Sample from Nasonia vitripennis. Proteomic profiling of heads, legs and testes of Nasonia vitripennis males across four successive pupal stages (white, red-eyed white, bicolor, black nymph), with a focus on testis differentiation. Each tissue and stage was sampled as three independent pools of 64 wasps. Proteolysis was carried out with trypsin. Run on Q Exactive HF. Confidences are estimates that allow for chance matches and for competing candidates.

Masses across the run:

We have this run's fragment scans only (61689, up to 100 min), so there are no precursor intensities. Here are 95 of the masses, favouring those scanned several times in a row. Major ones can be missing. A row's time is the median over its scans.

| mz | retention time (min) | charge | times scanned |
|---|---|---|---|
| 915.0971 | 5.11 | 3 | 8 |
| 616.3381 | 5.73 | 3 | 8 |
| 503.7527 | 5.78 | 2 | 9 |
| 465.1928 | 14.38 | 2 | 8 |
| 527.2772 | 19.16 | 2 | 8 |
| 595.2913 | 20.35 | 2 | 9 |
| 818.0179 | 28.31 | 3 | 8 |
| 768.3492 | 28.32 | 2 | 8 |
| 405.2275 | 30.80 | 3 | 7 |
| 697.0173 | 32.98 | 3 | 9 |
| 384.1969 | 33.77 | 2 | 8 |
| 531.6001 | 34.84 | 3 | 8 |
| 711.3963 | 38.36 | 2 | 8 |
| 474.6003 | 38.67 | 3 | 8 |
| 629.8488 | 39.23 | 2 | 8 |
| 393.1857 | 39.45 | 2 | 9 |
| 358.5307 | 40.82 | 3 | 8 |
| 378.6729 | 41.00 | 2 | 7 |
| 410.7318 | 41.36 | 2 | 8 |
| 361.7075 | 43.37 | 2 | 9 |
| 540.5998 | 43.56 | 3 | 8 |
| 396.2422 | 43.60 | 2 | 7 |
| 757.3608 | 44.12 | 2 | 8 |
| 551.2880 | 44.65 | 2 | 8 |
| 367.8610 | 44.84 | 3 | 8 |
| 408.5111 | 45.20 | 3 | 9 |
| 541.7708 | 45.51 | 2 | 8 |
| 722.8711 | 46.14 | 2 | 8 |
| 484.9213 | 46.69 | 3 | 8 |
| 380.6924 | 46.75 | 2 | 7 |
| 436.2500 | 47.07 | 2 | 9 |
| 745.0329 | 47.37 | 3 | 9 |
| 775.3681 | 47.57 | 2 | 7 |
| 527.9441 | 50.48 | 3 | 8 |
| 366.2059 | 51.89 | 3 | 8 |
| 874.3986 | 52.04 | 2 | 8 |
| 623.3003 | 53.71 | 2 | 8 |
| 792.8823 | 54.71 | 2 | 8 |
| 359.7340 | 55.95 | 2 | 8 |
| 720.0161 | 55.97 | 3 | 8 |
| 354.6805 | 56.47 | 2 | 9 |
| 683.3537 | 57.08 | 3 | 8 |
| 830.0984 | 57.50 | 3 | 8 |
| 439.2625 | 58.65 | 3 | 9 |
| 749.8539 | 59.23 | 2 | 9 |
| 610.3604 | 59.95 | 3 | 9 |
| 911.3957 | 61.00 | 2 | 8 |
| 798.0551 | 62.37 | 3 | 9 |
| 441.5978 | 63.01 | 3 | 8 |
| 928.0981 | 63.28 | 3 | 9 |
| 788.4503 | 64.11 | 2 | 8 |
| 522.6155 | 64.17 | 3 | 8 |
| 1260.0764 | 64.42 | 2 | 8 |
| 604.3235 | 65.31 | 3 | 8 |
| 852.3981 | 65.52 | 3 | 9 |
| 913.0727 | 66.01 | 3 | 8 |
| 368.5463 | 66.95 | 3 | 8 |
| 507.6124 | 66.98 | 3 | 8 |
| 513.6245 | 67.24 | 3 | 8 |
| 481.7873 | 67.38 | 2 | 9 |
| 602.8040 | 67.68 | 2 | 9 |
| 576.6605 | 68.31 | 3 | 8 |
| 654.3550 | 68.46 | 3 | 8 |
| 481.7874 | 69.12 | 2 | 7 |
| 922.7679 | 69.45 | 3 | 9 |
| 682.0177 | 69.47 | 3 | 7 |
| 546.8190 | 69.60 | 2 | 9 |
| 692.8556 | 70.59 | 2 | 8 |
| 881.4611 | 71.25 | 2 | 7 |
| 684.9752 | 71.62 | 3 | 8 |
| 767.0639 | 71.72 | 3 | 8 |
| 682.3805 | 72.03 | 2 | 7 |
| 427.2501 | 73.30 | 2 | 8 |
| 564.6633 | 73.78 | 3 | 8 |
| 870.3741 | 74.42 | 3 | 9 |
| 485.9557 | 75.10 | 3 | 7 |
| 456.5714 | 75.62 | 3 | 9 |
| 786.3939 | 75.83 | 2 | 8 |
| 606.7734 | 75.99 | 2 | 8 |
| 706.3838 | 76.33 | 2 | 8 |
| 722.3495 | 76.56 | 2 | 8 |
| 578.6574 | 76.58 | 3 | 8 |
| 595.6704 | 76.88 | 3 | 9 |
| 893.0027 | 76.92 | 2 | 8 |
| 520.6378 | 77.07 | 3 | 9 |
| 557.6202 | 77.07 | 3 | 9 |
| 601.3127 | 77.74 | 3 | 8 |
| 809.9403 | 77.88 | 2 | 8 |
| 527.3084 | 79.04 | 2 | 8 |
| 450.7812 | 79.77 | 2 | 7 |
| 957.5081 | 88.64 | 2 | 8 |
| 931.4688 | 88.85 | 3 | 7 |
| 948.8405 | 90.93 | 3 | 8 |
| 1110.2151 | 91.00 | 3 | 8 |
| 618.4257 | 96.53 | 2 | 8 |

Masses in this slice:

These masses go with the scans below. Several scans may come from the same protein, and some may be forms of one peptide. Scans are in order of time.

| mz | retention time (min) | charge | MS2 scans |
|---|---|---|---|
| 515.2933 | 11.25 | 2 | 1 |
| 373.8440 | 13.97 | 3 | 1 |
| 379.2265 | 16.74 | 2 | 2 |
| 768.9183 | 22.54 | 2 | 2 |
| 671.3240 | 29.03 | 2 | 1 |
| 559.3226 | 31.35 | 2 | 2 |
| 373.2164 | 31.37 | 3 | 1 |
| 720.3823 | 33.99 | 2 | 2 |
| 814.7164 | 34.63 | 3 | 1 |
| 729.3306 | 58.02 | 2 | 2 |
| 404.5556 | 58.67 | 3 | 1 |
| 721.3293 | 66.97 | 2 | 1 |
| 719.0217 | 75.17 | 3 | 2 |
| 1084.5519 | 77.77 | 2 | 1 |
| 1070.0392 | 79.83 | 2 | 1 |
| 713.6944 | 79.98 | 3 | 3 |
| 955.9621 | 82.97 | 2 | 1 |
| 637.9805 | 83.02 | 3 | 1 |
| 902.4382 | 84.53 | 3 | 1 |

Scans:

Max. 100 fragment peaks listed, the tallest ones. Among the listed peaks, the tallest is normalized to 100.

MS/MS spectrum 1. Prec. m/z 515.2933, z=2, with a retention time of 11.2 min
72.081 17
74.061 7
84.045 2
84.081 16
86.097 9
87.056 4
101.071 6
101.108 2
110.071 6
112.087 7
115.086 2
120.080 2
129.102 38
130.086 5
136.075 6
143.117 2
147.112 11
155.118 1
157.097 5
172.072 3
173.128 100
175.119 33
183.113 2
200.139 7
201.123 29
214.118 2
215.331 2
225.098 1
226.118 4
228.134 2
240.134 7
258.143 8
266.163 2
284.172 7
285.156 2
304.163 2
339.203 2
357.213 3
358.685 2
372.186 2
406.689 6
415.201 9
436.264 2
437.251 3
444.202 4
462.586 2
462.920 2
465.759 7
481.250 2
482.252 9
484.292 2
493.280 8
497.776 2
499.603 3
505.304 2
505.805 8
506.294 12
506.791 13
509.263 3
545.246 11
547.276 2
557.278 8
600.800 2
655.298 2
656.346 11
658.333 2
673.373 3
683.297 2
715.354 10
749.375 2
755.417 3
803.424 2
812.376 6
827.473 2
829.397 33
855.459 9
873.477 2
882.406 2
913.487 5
Peaks accounted for:
129.10: a2
175.12: y1
72.08: Imm-V
506.79: precursor-H2O++ isotope
506.29: precursor-H2O++
656.35: y5-NH3
855.46: b8
258.14: b3
557.28: y4-NH3
465.76: y8++
74.06: Imm-T
240.13: b3-H2O
112.09: Imm-R-NH3
913.49: y8-NH3
157.10: b2
87.06: Imm-N
755.42: y6-NH3
437.25: y7++
673.37: y5
357.21: b4
873.48: y7
339.20: b4-H2O
304.16: y2
827.47: a8
84.05: Imm-E-H2O
Shortlist:
#1 VGTVVNRER (very strong, 99%)
Protein: 40S ribosomal protein S4 (100115802, A0A7M7G1B5)

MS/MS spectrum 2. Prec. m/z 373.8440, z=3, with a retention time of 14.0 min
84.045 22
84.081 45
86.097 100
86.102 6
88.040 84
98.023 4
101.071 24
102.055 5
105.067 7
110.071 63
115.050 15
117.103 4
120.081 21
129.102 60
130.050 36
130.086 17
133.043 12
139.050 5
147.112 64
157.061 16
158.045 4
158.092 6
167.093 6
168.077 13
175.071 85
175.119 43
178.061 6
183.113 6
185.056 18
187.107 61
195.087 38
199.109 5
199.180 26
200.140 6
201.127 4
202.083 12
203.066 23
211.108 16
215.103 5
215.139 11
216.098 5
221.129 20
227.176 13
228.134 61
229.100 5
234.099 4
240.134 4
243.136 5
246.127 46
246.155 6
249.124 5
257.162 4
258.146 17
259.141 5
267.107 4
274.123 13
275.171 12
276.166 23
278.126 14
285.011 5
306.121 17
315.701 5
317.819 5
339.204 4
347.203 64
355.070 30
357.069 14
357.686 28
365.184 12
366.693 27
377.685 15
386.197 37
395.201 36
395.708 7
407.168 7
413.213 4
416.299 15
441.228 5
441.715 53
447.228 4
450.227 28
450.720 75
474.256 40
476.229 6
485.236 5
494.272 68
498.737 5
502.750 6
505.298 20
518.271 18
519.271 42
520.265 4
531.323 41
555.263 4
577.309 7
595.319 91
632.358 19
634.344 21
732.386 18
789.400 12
Peaks accounted for:
595.32: y5
175.07: a2
88.04: a1
450.72: y8-NH3++
494.27: y4
347.20: y3
110.07: Imm-H
175.12: y1
386.20: y7-H2O++
395.20: y7++
450.23: y8-H2O++
357.69: y6-H2O++
366.69: y6++
101.07: Imm-Q
276.17: y2
203.07: b2
84.05: Imm-Q-NH3
120.08: Imm-F
185.06: b2-H2O
789.40: y7
577.31: y5-H2O
158.09: y1-NH3
502.75: y9++
259.14: y2-NH3
Shortlist:
#1 DSQGHTFATR (very strong, 99%)
Protein: 40S ribosomal protein S4 (100115802, A0A7M7G1B5)

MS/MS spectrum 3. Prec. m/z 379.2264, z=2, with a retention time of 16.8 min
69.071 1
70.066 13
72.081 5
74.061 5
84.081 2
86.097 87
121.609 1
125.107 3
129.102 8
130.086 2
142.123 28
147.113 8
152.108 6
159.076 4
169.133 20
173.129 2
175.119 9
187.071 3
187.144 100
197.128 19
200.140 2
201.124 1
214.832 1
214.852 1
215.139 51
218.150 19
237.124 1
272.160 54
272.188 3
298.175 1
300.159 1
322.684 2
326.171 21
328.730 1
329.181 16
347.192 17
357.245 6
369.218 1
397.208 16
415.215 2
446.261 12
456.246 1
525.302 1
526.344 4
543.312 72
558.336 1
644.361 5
Peaks accounted for:
187.14: a2
86.10: Imm-L/I
543.31: y5
272.16: y5++
215.14: b2
326.17: int PVE
218.15: y2
197.13: b2-H2O
347.19: y3
397.21: int PVEA
329.18: y3-H2O
70.07: Imm-P
446.26: y4
147.11: y1
129.10: y1-H2O
74.06: Imm-T
72.08: Imm-V
644.36: y6
322.68: y6++
84.08: Imm-K-NH3
130.09: y1-NH3
200.14: y2-H2O
201.12: y2-NH3
298.18: int TPV
525.30: y5-H2O
Shortlist:
#1 ITPVEAK (very strong, 99%)
Protein: 40S ribosomal protein S4 (100115802, A0A7M7G1B5)

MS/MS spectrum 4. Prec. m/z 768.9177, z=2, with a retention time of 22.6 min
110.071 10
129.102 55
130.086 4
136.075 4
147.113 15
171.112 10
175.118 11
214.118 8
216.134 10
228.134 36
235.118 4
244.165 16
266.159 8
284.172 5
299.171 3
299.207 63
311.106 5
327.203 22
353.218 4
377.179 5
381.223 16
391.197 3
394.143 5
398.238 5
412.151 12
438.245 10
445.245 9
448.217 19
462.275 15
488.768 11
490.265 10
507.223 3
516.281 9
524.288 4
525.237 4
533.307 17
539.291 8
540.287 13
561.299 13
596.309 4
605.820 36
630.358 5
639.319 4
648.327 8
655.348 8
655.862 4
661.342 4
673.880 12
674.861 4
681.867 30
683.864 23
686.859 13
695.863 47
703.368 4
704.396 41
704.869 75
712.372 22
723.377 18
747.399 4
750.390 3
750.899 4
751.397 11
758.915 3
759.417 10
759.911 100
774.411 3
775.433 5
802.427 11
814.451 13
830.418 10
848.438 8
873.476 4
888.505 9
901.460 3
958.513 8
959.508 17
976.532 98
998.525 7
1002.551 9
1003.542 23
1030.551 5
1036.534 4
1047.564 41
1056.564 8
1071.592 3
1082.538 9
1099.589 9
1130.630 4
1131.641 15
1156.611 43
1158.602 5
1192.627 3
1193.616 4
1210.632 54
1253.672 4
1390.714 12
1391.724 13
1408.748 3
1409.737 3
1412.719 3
Peaks accounted for:
759.91: precursor-H2O++
976.53: y9
299.21: a4
129.10: y1-H2O
1210.63: y11
695.86: b14++
1156.61: b12
1047.56: y10
228.13: b3
605.82: y11++
683.86: y13++
712.37: y14++
327.20: b4
723.38: y7
959.51: y9-NH3
533.31: a6
381.22: y3
147.11: y1
1391.72: b14 isotope
561.30: b6
814.45: b8
686.86: b14-H2O++
1390.71: b14
488.77: y9++
110.07: Imm-H
490.27: b5
438.25: y4
171.11: b2
1099.59: b11
958.51: y9-H2O
655.35: y12++
539.29: y5
266.16: y2-H2O
214.12: int GGV
1030.55: y10-NH3
377.18: int GGVY
284.17: y2
130.09: y1-NH3
1193.62: y11-NH3
524.29: y10++
235.12: int PH
1253.67: b13
703.37: y14-H2O++
136.08: Imm-Y
674.86: y13-H2O++
1071.59: a11
391.20: int GVYA
1192.63: y11-H2O
Shortlist:
#1 LGGVYAPRPSTGPHK (very strong, 99%)
Protein: 40S ribosomal protein S4 (100115802, A0A7M7G1B5)

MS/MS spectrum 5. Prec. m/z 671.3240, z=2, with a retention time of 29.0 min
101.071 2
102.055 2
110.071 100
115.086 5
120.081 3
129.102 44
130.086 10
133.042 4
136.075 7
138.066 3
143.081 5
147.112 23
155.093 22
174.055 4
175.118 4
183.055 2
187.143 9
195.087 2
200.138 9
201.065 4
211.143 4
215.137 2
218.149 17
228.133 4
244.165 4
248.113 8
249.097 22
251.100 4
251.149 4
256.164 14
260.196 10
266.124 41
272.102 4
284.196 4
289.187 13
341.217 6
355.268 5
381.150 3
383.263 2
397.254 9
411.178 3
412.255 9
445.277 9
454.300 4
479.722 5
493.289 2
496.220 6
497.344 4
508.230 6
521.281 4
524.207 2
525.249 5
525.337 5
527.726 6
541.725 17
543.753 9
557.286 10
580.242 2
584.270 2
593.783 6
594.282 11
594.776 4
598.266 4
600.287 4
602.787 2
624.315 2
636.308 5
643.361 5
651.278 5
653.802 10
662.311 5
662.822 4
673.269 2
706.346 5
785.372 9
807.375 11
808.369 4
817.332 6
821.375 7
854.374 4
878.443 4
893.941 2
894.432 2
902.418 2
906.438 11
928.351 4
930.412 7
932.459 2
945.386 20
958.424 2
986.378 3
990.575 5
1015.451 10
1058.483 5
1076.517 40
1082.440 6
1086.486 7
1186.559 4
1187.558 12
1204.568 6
Peaks accounted for:
110.07: Imm-H
129.10: y1-H2O
266.12: b2
1076.52: y9
147.11: y1
249.10: b2-NH3
945.39: b8
541.73: b9++
1187.56: y10-NH3
594.28: y10-NH3++
130.09: y1-NH3
557.29: y4
260.20: y2
397.25: y3
248.11: b2-H2O
593.78: y10-H2O++
1204.57: y10
1082.44: b9
662.31: precursor-H2O++
133.04: Imm-C(cam)
251.15: int HI
598.27: b10++
928.35: b8-NH3
1186.56: y10-H2O
411.18: int IC[Carbamidomethyl]H
120.08: Imm-F
101.07: Imm-Q
932.46: y7
602.79: y10++
Shortlist:
#1 HQGSFDIC[Carbamidomethyl]HIK (very strong, 99%)
Protein: 40S ribosomal protein S4 (100115802, A0A7M7G1B5)

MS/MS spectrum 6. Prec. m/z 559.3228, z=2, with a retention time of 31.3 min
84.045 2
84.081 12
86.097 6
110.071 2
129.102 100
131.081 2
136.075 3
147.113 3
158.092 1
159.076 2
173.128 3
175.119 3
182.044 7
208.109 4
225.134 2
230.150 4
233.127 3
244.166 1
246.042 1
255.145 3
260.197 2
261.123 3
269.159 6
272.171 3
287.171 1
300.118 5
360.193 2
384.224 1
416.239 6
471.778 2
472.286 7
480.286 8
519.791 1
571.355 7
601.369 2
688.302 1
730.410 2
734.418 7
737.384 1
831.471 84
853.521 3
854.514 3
Peaks accounted for:
831.47: y7
84.08: Imm-K-NH3
480.29: y8++
472.29: y4
734.42: y6
571.36: y5
416.24: y7++
86.10: Imm-L/I
269.16: b3-H2O
230.15: int TK
175.12: y1
136.08: Imm-Y
261.12: int PY
272.17: y2
255.15: y2-NH3
233.13: int PY-CO
360.19: int PYV
159.08: b2
471.78: y8-NH3++
131.08: a2
287.17: b3
158.09: y1-NH3
384.22: b4
Shortlist:
#1 GTKPYVSLPR (very strong, 99%)
Protein: 40S ribosomal protein S4 (100115802, A0A7M7G1B5)

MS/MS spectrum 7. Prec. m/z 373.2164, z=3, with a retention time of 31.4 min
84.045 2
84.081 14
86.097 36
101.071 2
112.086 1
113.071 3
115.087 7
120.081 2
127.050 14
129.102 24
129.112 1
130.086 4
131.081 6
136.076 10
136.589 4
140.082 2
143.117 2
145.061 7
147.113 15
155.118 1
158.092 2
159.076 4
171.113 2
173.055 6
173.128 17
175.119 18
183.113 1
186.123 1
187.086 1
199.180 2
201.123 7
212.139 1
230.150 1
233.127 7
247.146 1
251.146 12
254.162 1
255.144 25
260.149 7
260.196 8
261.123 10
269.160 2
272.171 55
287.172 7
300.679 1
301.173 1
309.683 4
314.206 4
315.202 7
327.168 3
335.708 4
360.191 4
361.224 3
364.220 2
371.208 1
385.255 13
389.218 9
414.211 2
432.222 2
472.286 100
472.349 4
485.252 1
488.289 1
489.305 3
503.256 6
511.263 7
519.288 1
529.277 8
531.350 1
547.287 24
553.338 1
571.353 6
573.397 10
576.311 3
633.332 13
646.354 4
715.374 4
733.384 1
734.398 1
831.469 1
Same neutral mass as scan 6, in a different charge state and at about the same time. Recurring here: scan 6's b2, b3, y1, y2, y4, y5 and y7.
Peaks accounted for:
472.29: y4
272.17: y2
86.10: Imm-L/I
255.14: y2-NH3
547.29: b5
175.12: y1
173.13: int SL-CO
84.08: Imm-K-NH3
385.26: y3
261.12: int PY
136.08: Imm-Y
389.22: int KPY
529.28: b5-H2O
201.12: int SL
287.17: b3
233.13: int PY-CO
571.35: y5
131.08: a2
360.19: int PYV
646.35: b6
136.59: y2++
159.08: b2
715.37: b7-H2O
158.09: y1-NH3
269.16: b3-H2O
230.15: int TK
212.14: int TK-H2O
553.34: y5-H2O
519.29: a5
831.47: y7
733.38: b7
254.16: y2-H2O
112.09: Imm-R-NH3
129.11: Imm-R
183.11: int SL-H2O
Shortlist:
#1 GTKPYVSLPR (very strong, 99%)
Protein: 40S ribosomal protein S4 (100115802, A0A7M7G1B5)

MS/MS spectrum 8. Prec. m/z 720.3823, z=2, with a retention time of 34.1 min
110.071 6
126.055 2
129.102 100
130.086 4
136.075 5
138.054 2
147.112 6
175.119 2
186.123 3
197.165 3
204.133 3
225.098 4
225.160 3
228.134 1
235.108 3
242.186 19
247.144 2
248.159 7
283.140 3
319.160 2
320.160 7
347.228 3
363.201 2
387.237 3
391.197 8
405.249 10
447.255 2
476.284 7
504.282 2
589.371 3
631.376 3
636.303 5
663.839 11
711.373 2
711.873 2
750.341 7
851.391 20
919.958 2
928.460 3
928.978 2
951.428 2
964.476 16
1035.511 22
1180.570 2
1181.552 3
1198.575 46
Peaks accounted for:
129.10: y1-H2O
1198.58: y10
1035.51: y9
851.39: y7
242.19: b2
663.84: y11++
405.25: b3
750.34: y6
248.16: y2
476.28: b4
147.11: y1
136.08: Imm-Y
636.30: y5
130.09: y1-NH3
589.37: b5
235.11: int YA
1181.55: y10-NH3
347.23: y3
387.24: b3-H2O
225.16: b2-NH3
1180.57: y10-H2O
711.87: precursor-NH3++
363.20: int KYA
711.37: precursor-H2O++
Shortlist:
#1 LKYALTNC[Carbamidomethyl]EVTK (very strong, 99%)
Protein: 40S ribosomal protein S4 (100115802, A0A7M7G1B5)

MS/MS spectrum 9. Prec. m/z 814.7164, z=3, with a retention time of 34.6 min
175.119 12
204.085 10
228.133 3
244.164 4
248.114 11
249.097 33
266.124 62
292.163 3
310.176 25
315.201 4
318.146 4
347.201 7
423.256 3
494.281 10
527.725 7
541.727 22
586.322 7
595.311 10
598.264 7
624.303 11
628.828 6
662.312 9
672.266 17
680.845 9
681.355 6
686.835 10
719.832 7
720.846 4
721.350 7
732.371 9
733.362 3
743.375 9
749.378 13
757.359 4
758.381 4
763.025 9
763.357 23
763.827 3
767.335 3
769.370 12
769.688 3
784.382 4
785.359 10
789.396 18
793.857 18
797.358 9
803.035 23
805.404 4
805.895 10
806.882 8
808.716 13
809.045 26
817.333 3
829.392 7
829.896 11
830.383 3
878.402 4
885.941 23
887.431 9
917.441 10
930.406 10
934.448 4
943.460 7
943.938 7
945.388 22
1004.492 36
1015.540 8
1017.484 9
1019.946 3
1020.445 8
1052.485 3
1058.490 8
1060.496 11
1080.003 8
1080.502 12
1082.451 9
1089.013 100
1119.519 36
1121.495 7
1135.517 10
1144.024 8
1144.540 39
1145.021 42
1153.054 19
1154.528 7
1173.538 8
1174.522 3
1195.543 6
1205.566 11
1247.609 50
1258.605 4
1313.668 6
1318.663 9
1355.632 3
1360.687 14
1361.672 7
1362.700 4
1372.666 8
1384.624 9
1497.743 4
Against scan 5, the neutral mass is about 1100.49 Da heavier. Shared peaks include scan 5's b2, b8, b9, b9++ and b10++. Moved by the same mass, divided by the ion's charge: scan 5's y1 to 1247.61 (y11 here), y2 to 1360.69 (y12 here), y3 to 1497.74 (y13 here), y10++ to 1153.05 (y20++ here).
Peaks accounted for:
1089.01: y19++
266.12: b2
1247.61: y11
1144.54: y20-NH3++
1004.49: y9
1119.52: y10
249.10: b2-NH3
809.05: precursor-NH3+++
763.36: b13++
885.94: y15++
541.73: b9++
945.39: b8
1153.05: y20++
789.40: y7
672.27: b6
1360.69: y12
808.72: precursor-H2O+++
749.38: y13++
1080.50: y19-NH3++
175.12: y1
248.11: b2-H2O
624.30: y11++
829.90: y14++ isotope
1060.50: y18++
595.31: y5
785.36: b7
494.28: y4
917.44: y8
662.31: b11++
1082.45: b9
680.85: y12++
732.37: y6
1144.02: y20-H2O++
1080.00: y19-H2O++
829.39: y14++
598.26: b10++
347.20: y3
943.46: y16++
719.83: b12++
1195.54: b10
934.45: y16-H2O++
757.36: a7
1497.74: y13
767.34: b7-H2O
Shortlist:
#1 HQGSFDIC[Carbamidomethyl]HIKDSQGHTFATR (very strong, 99%)
Protein: 40S ribosomal protein S4 (100115802, A0A7M7G1B5)

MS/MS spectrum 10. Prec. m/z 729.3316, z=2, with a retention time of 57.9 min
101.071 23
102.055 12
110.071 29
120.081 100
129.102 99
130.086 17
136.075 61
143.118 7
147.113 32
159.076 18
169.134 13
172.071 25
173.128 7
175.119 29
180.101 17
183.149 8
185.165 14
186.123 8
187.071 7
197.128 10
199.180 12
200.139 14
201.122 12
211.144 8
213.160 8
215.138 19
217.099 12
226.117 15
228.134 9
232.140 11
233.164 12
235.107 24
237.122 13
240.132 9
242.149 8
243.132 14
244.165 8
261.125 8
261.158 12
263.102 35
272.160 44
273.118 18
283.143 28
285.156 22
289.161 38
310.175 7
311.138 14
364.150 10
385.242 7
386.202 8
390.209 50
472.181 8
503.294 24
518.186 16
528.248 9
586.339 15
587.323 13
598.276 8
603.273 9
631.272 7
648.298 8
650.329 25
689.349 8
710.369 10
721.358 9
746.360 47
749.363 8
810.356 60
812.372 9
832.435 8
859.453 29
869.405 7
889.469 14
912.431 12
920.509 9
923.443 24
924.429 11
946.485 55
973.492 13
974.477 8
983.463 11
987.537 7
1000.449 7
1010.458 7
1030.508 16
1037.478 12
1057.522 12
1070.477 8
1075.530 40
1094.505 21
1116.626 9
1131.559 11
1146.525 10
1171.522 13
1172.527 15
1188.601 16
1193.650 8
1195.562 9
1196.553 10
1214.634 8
Peaks accounted for:
120.08: Imm-F
810.36: y7
390.21: y4
746.36: y7-CH4SO
272.16: int ITG
289.16: y3
263.10: b2
175.12: y1
650.33: y6
923.44: y8
503.29: y5
235.11: a2
1094.51: y10
273.12: int TGN
518.19: b5-NH3
1030.51: y10-CH4SO
973.49: y9-CH4SO
1037.48: y9
1131.56: y11-CH4SO
232.14: y2
364.15: b3
1195.56: y11
598.28: y11++
648.30: b6
631.27: b6-NH3
Shortlist:
#1 FDTGNLC[Carbamidomethyl]M[Oxidation]ITGGR (very strong, 99%)
Protein: 40S ribosomal protein S4 (100115802, A0A7M7G1B5)
Likely interfering peptide: NGITADNIESMYK/2 at m/z 728.34, with y1 147.11, b2 172.07, b3 285.16, y2 310.18, b4 386.20, y4 528.25, y9 1070.48, y10 1171.52

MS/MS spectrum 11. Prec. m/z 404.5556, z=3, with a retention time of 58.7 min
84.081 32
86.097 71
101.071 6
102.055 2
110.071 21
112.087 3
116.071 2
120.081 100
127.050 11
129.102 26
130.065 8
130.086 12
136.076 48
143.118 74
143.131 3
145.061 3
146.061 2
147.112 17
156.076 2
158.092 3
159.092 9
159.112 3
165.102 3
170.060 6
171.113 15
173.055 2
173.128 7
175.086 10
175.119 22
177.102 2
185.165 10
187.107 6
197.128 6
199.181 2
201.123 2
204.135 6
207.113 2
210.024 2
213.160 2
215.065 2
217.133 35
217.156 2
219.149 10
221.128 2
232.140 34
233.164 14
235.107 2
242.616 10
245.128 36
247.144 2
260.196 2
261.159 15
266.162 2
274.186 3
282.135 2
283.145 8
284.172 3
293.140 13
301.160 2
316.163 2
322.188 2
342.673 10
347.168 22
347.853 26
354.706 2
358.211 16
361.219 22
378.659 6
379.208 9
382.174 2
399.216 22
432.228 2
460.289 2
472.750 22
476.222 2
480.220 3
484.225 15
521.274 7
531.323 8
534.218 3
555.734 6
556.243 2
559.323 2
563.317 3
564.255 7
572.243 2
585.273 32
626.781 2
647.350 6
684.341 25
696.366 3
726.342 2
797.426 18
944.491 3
Peaks accounted for:
120.08: Imm-F
143.12: a2
86.10: Imm-L/I
245.13: int PF
217.13: int PF-CO
232.14: y2
585.27: y5
347.85: y9+++
684.34: y6
472.75: y8++
399.22: y7++
175.12: y1
347.17: y3
110.07: Imm-H
797.43: y7
358.21: int IPF
484.23: y4
171.11: b2
261.16: int FL
233.16: int FL-CO
293.14: y5++
242.62: y4++
185.17: int LV-CO
342.67: y6++
173.13: int VT-CO
521.27: y9++
145.06: int DG-CO
944.49: y8
158.09: y1-NH3
112.09: Imm-R-NH3
201.12: int VT
213.16: int LV
173.06: int DG
Shortlist:
#1 GIPFLVTHDGR (very strong, 99%)
Protein: 40S ribosomal protein S4 (100115802, A0A7M7G1B5)

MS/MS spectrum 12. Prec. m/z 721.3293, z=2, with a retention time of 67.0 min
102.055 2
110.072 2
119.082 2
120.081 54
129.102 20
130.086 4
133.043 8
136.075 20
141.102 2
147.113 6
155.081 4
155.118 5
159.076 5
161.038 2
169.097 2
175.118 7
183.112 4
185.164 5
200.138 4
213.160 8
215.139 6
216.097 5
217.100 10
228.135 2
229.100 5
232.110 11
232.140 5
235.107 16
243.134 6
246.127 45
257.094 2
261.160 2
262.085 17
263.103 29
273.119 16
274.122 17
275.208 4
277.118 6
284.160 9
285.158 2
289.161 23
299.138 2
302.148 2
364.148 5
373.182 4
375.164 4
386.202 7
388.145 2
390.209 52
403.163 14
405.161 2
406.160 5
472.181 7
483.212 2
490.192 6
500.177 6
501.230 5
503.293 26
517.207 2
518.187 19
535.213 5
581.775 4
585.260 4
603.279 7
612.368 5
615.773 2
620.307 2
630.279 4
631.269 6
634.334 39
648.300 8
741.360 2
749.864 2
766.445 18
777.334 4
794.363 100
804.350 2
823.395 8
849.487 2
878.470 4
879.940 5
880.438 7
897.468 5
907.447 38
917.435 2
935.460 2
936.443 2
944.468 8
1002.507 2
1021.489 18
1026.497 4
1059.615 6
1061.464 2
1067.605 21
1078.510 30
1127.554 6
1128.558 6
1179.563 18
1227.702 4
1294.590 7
Against scan 10, this peptide measures about 16.00 Da lighter. The peaks in common include scan 10's b2, b3, b6, y1, y2, y3, y4 and y5. Shifted by that mass: scan 10's y6 to 634.33, y7 to 794.36, y8 to 907.45, y9 to 1021.49, y10 to 1078.51.
Peaks accounted for:
794.36: y7
120.08: Imm-F
390.21: y4
246.13: int LC[Carbamidomethyl]-CO
634.33: y6
907.45: y8
1078.51: y10
263.10: b2
503.29: y5
289.16: y3
518.19: b5-NH3
1021.49: y9
1179.56: y11
274.12: int LC[Carbamidomethyl]
235.11: a2
273.12: int TGN
403.16: b4-H2O
133.04: Imm-C(cam)
648.30: b6
386.20: int TGNL
175.12: y1
1294.59: y12
215.14: int IT
631.27: b6-NH3
159.08: int TG
364.15: b3
535.21: b5
216.10: int TGG
232.14: y2
777.33: y7-NH3
200.14: int NL-CO
581.78: y11-NH3++
373.18: y4-NH3
620.31: a6
285.16: int GNL
405.16: int LC[Carbamidomethyl]M
388.15: int DTGN
517.21: b5-H2O
228.14: int NL
Shortlist:
#1 FDTGNLC[Carbamidomethyl]MITGGR (very strong, 99%)
Protein: 40S ribosomal protein S4 (100115802, A0A7M7G1B5)

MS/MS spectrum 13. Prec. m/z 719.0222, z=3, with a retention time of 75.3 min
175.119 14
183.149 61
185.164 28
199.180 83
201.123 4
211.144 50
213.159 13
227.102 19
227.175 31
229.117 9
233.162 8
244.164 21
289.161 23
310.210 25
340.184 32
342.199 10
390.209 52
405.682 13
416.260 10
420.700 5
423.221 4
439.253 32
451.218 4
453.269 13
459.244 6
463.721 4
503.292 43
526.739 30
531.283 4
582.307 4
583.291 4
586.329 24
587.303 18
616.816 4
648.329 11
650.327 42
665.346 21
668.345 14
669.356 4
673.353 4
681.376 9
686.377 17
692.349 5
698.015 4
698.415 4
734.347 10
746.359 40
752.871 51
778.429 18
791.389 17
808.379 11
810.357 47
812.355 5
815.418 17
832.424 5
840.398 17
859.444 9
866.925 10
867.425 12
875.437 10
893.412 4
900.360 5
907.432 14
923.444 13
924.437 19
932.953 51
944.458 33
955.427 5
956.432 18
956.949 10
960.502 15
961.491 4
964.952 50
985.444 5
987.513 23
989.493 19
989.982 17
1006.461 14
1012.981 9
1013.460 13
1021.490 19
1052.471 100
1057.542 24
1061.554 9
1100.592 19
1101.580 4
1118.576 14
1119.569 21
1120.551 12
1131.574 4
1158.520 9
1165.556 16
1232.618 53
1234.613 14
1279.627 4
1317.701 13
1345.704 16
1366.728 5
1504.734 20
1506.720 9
Relative to scan 10, this peptide measures about 697.40 Da heavier. Recurring here: scan 10's y1, y3, y4, y5, y6, y7 and y8. Shifted by that mass: scan 10's b2 to 960.50 (b8 here), b3 to 1061.55 (b9 here), b6 to 1345.70 (b12 here).
Peaks accounted for:
199.18: a2
1232.62: b11
390.21: y4
932.95: y17-CH4SO++
964.95: y17++
810.36: y7
503.29: y5
650.33: y6
746.36: y7-CH4SO
227.18: b2
586.33: y6-CH4SO
289.16: y3
989.49: y18-CH4SO++
1021.49: y18++
956.43: y17-NH3++
1345.70: b12
960.50: b8
1118.58: b10
907.43: y16++
175.12: y1
923.44: y8
405.68: y7++
875.44: y16-CH4SO++
342.20: b3
859.44: y8-CH4SO
1061.55: b9
1012.98: y18-NH3++
531.28: b9++
698.42: b6
673.35: b12++
616.82: b11++
Shortlist:
#1 ILDSIRFDTGNLC[Carbamidomethyl]M[Oxidation]ITGGR (strong, 90%)
Protein: 40S ribosomal protein S4 (100115802, A0A7M7G1B5)
Likely interfering peptide: IVPIVEPEILPDGDHDLQR/3 at m/z 719.05, with b2 213.16, b3 310.21, y3 416.26, y5 668.35, y7 840.40, y9 1052.47, y10 1165.56, y13 1504.73

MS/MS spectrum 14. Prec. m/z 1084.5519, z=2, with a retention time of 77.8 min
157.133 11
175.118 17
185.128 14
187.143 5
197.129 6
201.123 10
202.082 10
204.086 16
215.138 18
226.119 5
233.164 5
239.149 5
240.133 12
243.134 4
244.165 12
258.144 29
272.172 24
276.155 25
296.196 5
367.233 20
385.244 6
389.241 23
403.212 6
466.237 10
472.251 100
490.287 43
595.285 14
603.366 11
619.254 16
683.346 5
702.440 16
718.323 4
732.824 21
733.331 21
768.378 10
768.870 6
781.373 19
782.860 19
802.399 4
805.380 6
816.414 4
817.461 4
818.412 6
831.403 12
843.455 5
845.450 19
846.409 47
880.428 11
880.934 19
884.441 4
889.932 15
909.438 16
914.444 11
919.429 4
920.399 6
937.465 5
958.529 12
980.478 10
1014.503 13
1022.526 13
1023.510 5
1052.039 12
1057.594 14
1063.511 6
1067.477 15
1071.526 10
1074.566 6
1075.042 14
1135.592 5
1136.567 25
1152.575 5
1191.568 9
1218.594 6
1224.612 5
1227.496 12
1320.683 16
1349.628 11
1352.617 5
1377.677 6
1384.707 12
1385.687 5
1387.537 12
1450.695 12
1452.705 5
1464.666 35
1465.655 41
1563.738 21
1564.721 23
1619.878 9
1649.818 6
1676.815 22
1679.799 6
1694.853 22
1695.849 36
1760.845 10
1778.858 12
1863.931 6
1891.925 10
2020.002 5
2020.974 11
Peaks accounted for:
472.25: b4
846.41: b7
490.29: y4
1695.85: y15 isotope
1464.67: b13
258.14: y2-H2O
276.16: y2
389.24: y3
1694.85: y15
1676.82: b15
1563.74: b14
733.33: b13++ isotope
732.82: b13++
880.93: b16-NH3++
215.14: int IT
619.25: int PAGFMD
702.44: y6
1320.68: y12
1075.04: precursor-NH3++
1014.50: b9
603.37: y5
880.43: b16-H2O++
1349.63: b12
1760.85: b16-NH3
1071.53: b10
197.13: int IT-H2O
818.41: a7
1218.59: b11
2020.00: b18
683.35: b6
226.12: int PAG
1152.58: y10
239.15: b2-NH3
187.14: int IT-CO
937.47: b17-NH3++
1135.59: y10-NH3
243.13: int IE
817.46: y7
Shortlist:
#1 VRTDPNYPAGFMDVITIEK selected as M+2 (very strong, 99%)
Protein: 40S ribosomal protein S4 (100115802, A0A7M7G1B5)

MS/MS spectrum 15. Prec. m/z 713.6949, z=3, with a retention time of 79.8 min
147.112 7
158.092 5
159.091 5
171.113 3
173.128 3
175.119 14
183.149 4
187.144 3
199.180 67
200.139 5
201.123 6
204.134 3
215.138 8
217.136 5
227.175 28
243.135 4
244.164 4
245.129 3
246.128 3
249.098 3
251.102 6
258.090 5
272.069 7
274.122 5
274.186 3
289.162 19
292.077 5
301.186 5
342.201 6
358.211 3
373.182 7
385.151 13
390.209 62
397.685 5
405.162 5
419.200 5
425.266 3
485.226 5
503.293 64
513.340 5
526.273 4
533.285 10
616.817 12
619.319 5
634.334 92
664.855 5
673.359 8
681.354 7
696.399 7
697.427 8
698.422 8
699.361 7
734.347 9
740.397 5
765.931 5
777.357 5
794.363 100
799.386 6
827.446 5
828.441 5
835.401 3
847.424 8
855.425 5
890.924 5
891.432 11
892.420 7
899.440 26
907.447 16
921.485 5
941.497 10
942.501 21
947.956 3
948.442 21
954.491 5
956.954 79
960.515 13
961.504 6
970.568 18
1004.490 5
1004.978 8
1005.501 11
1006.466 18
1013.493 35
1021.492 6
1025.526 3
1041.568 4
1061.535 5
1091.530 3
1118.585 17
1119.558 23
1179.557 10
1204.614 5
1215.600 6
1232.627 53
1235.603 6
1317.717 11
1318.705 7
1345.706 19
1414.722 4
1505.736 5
Relative to scan 13, the neutral mass is about 15.98 Da lighter. Shared peaks include that scan's b11, b11++, b12, b12++, y1, y3, y4 and y5. Moved by the same mass, divided by the ion's charge: that scan's y6 to 634.33, y7 to 794.36, y7++ to 397.69, y8 to 907.45, y16++ to 899.44.
Peaks accounted for:
794.36: y7
634.33: y6
956.95: y17++
199.18: a2
503.29: y5
390.21: y4
1232.63: b11
1013.49: y18++
227.18: b2
899.44: y16++
948.44: y17-NH3++
942.50: b8-H2O
289.16: y3
1345.71: b12
1118.59: b10
907.45: y8
175.12: y1
960.52: b8
616.82: b11++
1317.72: a12
1179.56: y11
215.14: int IT
673.36: b12++
1004.98: y18-NH3++
698.42: b6
373.18: y4-NH3
799.39: y14++
1215.60: b11-NH3
201.12: int SI
342.20: b3
1021.49: y9
274.12: int LC[Carbamidomethyl]
217.14: int MI-CO
158.09: y1-NH3
1004.49: y18-H2O++
292.08: int C[Carbamidomethyl]M
397.69: y7++
405.16: int LC[Carbamidomethyl]M
1505.74: b13
890.92: y16-NH3++
419.20: int RFD
173.13: int SI-CO
947.96: y17-H2O++
187.14: int IT-CO
246.13: int LC[Carbamidomethyl]-CO
245.13: int MI
Shortlist:
#1 ILDSIRFDTGNLC[Carbamidomethyl]MITGGR (very strong, 99%)
Protein: 40S ribosomal protein S4 (100115802, A0A7M7G1B5)

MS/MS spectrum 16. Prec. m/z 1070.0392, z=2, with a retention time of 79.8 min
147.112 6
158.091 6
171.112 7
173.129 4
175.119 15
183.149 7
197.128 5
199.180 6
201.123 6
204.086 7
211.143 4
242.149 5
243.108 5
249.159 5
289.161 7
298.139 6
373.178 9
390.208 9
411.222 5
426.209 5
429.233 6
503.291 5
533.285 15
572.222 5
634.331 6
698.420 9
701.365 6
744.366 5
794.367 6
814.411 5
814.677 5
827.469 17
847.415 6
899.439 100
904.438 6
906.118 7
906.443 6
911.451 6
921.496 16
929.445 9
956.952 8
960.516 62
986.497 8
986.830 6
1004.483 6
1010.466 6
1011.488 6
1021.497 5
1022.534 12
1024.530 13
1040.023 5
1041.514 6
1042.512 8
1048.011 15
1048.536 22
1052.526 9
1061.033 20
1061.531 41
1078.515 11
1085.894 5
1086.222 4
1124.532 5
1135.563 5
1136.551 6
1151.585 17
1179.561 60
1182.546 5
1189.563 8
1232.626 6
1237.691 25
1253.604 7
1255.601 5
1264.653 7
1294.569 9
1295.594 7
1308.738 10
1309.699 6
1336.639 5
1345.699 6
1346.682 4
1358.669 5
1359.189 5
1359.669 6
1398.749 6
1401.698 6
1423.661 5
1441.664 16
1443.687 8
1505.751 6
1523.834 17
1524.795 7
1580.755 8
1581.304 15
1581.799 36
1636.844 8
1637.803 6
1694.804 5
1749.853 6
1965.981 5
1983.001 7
The same neutral mass as scan 15, at another charge and at about the same time. The peaks in common include that scan's y4, y5, y6, y7, y9, y11, y16++ and y17++.
Peaks accounted for:
899.44: y16++
960.52: b8
1179.56: y11
1061.53: precursor-NH3++
1061.03: precursor-H2O++
827.47: b7-H2O
1441.66: y13
175.12: y1
1078.52: y10
390.21: y4
698.42: b6
1294.57: y12
373.18: y4-NH3
1580.76: y14-NH3
956.95: y17++
289.16: y3
847.42: y15-NH3++
794.37: y7
1345.70: b12
1749.85: b15
199.18: a2
634.33: y6
1505.75: b13
201.12: int SI
158.09: y1-NH3
429.23: b4
1004.48: y9-NH3
1232.63: b11
503.29: y5
744.37: b13-H2O++
411.22: b4-H2O
1021.50: y9
1423.66: y13-H2O
173.13: int SI-CO
Shortlist:
#1 ILDSIRFDTGNLC[Carbamidomethyl]MITGGR (very strong, 99%)
Protein: 40S ribosomal protein S4 (100115802, A0A7M7G1B5)

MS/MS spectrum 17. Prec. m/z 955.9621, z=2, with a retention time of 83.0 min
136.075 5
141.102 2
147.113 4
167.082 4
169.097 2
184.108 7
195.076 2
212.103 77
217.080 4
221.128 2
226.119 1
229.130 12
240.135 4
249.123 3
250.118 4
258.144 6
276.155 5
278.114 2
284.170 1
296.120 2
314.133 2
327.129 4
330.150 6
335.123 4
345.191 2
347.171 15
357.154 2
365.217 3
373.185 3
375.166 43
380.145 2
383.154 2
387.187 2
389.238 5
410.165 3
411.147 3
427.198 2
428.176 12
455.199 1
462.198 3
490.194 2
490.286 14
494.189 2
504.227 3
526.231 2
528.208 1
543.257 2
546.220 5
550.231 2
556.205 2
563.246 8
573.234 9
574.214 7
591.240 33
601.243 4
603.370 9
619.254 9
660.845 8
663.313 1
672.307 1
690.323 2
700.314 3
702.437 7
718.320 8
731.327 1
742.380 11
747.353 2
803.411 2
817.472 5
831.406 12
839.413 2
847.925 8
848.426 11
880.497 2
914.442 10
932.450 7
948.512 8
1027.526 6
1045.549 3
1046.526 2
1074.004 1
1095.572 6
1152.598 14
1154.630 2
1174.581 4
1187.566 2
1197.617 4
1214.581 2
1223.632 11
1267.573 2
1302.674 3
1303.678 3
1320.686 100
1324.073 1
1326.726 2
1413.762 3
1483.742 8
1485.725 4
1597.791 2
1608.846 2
Peaks accounted for:
1320.69: y12
212.10: int PN
375.17: int PNY
591.24: b5
490.29: y4
1152.60: y10
428.18: b4
1223.63: y11
742.38: y13++
848.43: y15++ isotope
619.25: int PAGFMD
603.37: y5
573.23: b5-H2O
948.51: y8
1483.74: y13
660.85: y12++
563.25: a5
847.93: y15++
702.44: y6
184.11: int PN-CO
574.21: b5-NH3
1095.57: y9
258.14: y2-H2O
276.16: y2
136.08: Imm-Y
817.47: y7
389.24: y3
147.11: y1
250.12: int NY-CO
217.08: b2
327.13: int DPN
411.15: b4-NH3
1303.68: y12-H2O isotope
410.17: b4-H2O
504.23: int PAGFM
1302.67: y12-H2O
373.19: int PAGF
490.19: int DPNY
1597.79: y14
839.41: y15-NH3++
543.26: int PNYPA
169.10: int PA
278.11: int NY
314.13: b3
141.10: int PA-CO
296.12: b3-H2O
226.12: int PAG
Shortlist:
#1 TDPNYPAGFMDVITIEK (very strong, 99%)
Protein: 40S ribosomal protein S4 (100115802, A0A7M7G1B5)

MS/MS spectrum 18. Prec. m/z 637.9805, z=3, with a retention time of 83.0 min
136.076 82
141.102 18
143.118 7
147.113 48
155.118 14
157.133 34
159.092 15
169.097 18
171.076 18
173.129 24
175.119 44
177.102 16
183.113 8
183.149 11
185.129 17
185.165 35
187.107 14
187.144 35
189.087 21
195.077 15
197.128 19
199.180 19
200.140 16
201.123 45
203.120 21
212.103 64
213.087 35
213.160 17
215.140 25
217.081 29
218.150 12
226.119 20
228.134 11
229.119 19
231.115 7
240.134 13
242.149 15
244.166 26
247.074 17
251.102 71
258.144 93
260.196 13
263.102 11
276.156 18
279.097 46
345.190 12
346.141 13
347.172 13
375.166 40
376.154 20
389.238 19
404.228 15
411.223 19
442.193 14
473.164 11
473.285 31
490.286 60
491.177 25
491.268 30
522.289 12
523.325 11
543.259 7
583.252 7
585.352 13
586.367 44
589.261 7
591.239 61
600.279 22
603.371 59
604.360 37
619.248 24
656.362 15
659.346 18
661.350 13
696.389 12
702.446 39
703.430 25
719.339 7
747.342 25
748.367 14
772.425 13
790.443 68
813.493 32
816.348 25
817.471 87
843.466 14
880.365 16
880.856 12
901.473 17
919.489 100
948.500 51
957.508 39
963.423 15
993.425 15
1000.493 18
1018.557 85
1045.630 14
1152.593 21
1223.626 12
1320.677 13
Peaks accounted for:
258.14: y2-H2O
817.47: y7
136.08: Imm-Y
591.24: b5
490.29: y4
603.37: y5
948.50: y8
147.11: y1
375.17: int PNY
702.45: y6
217.08: b2
816.35: b8
600.28: int PNYPAG
1152.59: y10
189.09: a2
226.12: int PAG
389.24: y3
276.16: y2
963.42: b9
346.14: int MDV
1320.68: y12
585.35: y5-H2O
1223.63: y11
543.26: int PNYPA
Shortlist:
#1 TDPNYPAGFMDVITIEK selected as M+1 (very strong, 99%)
Protein: 40S ribosomal protein S4 (100115802, A0A7M7G1B5)

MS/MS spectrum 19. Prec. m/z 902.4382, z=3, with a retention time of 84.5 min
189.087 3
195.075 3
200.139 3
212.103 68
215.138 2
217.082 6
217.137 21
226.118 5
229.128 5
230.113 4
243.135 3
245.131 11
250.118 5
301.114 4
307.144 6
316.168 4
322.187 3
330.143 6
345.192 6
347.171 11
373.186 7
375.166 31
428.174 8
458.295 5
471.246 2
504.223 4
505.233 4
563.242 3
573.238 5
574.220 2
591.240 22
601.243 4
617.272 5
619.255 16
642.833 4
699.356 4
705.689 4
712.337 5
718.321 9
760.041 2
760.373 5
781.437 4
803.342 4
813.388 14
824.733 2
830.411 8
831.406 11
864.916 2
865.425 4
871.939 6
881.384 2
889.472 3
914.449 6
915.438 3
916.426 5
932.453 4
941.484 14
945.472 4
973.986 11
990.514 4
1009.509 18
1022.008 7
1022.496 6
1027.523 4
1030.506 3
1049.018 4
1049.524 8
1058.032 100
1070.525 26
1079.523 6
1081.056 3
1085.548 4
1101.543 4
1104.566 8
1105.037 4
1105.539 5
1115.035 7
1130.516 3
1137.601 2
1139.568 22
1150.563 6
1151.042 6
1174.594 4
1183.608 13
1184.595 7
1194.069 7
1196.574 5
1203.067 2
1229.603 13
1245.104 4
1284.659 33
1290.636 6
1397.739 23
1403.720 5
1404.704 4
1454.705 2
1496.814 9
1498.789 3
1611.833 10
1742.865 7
Compared with scan 17, this peptide measures about 794.38 Da heavier. The peaks in common include scan 17's b2, b4 and b5. Moved by the same mass: that scan's y1 to 941.48 (y7 here), y2 to 1070.53 (y8 here), y3 to 1183.61 (y9 here), y4 to 1284.66 (y10 here), y5 to 1397.74 (y11 here).
Peaks accounted for:
1058.03: y18++
212.10: int PN
1284.66: y10
375.17: int PNY
1070.53: y8
1397.74: y11
591.24: b5
1139.57: y19++
1009.51: y17++
619.26: int PAGFMD
813.39: y6
941.48: y7
1183.61: y9
973.99: y16++
1611.83: y13
1496.81: y12
1049.52: y18-NH3++
428.17: b4
830.41: y21+++
1742.87: y14
373.19: int PAGF
217.08: b2
871.94: y14++
712.34: y5
573.24: b5-H2O
226.12: int PAG
1196.57: y20++
642.83: y10++
1049.02: y18-H2O++
945.47: y15++
504.22: int PAGFM
1245.10: y21++
563.24: a5
322.19: y2
189.09: a2
243.14: int IE
574.22: b5-NH3
215.14: int IT
471.25: y7++
Shortlist:
#1 TDPNYPAGFMDVITIEKTNEFFR (very strong, 99%)
Protein: 40S ribosomal protein S4 (100115802, A0A7M7G1B5)
Likely interfering peptide: NGEVLWNTSVVVGTDGR/2 at m/z 901.96, with b3 301.11, y5 505.23, y9 889.47, y10 990.51, y11 1104.57, y12 1290.64, y13 1403.72

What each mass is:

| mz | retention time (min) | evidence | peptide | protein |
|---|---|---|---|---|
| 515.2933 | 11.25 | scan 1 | VGTVVNRER | 40S ribosomal protein S4 (A0A7M7G1B5) |
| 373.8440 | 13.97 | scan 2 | DSQGHTFATR | 40S ribosomal protein S4 (A0A7M7G1B5) |
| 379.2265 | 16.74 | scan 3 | ITPVEAK | 40S ribosomal protein S4 (A0A7M7G1B5) |
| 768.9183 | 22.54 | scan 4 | LGGVYAPRPSTGPHK | 40S ribosomal protein S4 (A0A7M7G1B5) |
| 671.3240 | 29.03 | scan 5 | HQGSFDIC[Carbamidomethyl]HIK | 40S ribosomal protein S4 (A0A7M7G1B5) |
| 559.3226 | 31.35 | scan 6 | GTKPYVSLPR | 40S ribosomal protein S4 (A0A7M7G1B5) |
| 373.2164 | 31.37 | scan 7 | GTKPYVSLPR | 40S ribosomal protein S4 (A0A7M7G1B5) |
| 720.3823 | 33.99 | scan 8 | LKYALTNC[Carbamidomethyl]EVTK | 40S ribosomal protein S4 (A0A7M7G1B5) |
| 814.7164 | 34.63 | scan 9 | HQGSFDIC[Carbamidomethyl]HIKDSQGHTFATR | 40S ribosomal protein S4 (A0A7M7G1B5) |
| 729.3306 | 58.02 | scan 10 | FDTGNLC[Carbamidomethyl]M[Oxidation]ITGGR | 40S ribosomal protein S4 (A0A7M7G1B5) |
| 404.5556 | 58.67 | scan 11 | GIPFLVTHDGR | 40S ribosomal protein S4 (A0A7M7G1B5) |
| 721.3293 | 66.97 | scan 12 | FDTGNLC[Carbamidomethyl]MITGGR | 40S ribosomal protein S4 (A0A7M7G1B5) |
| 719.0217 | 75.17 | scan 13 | ILDSIRFDTGNLC[Carbamidomethyl]M[Oxidation]ITGGR | 40S ribosomal protein S4 (A0A7M7G1B5) |
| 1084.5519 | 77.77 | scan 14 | VRTDPNYPAGFMDVITIEK selected as M+2 | 40S ribosomal protein S4 (A0A7M7G1B5) |
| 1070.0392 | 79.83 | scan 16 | ILDSIRFDTGNLC[Carbamidomethyl]MITGGR | 40S ribosomal protein S4 (A0A7M7G1B5) |
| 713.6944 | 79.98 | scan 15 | ILDSIRFDTGNLC[Carbamidomethyl]MITGGR | 40S ribosomal protein S4 (A0A7M7G1B5) |
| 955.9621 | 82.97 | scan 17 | TDPNYPAGFMDVITIEK | 40S ribosomal protein S4 (A0A7M7G1B5) |
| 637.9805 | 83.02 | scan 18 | TDPNYPAGFMDVITIEK selected as M+1 | 40S ribosomal protein S4 (A0A7M7G1B5) |
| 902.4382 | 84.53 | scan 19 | TDPNYPAGFMDVITIEKTNEFFR | 40S ribosomal protein S4 (A0A7M7G1B5) |

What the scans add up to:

- Scans 1, 2, 3, 4, 5, 6, 7, 8, 9, 10, 11, 12, 13, 14, 15, 16, 17, 18 and 19: 14 peptides of 40S ribosomal protein S4 (100115802, A0A7M7G1B5). These scans cover residues 23-37, 52-63, 76-100, 114-120, 135-145, 169-187, 192-221 and 231-240 of its 262 residues.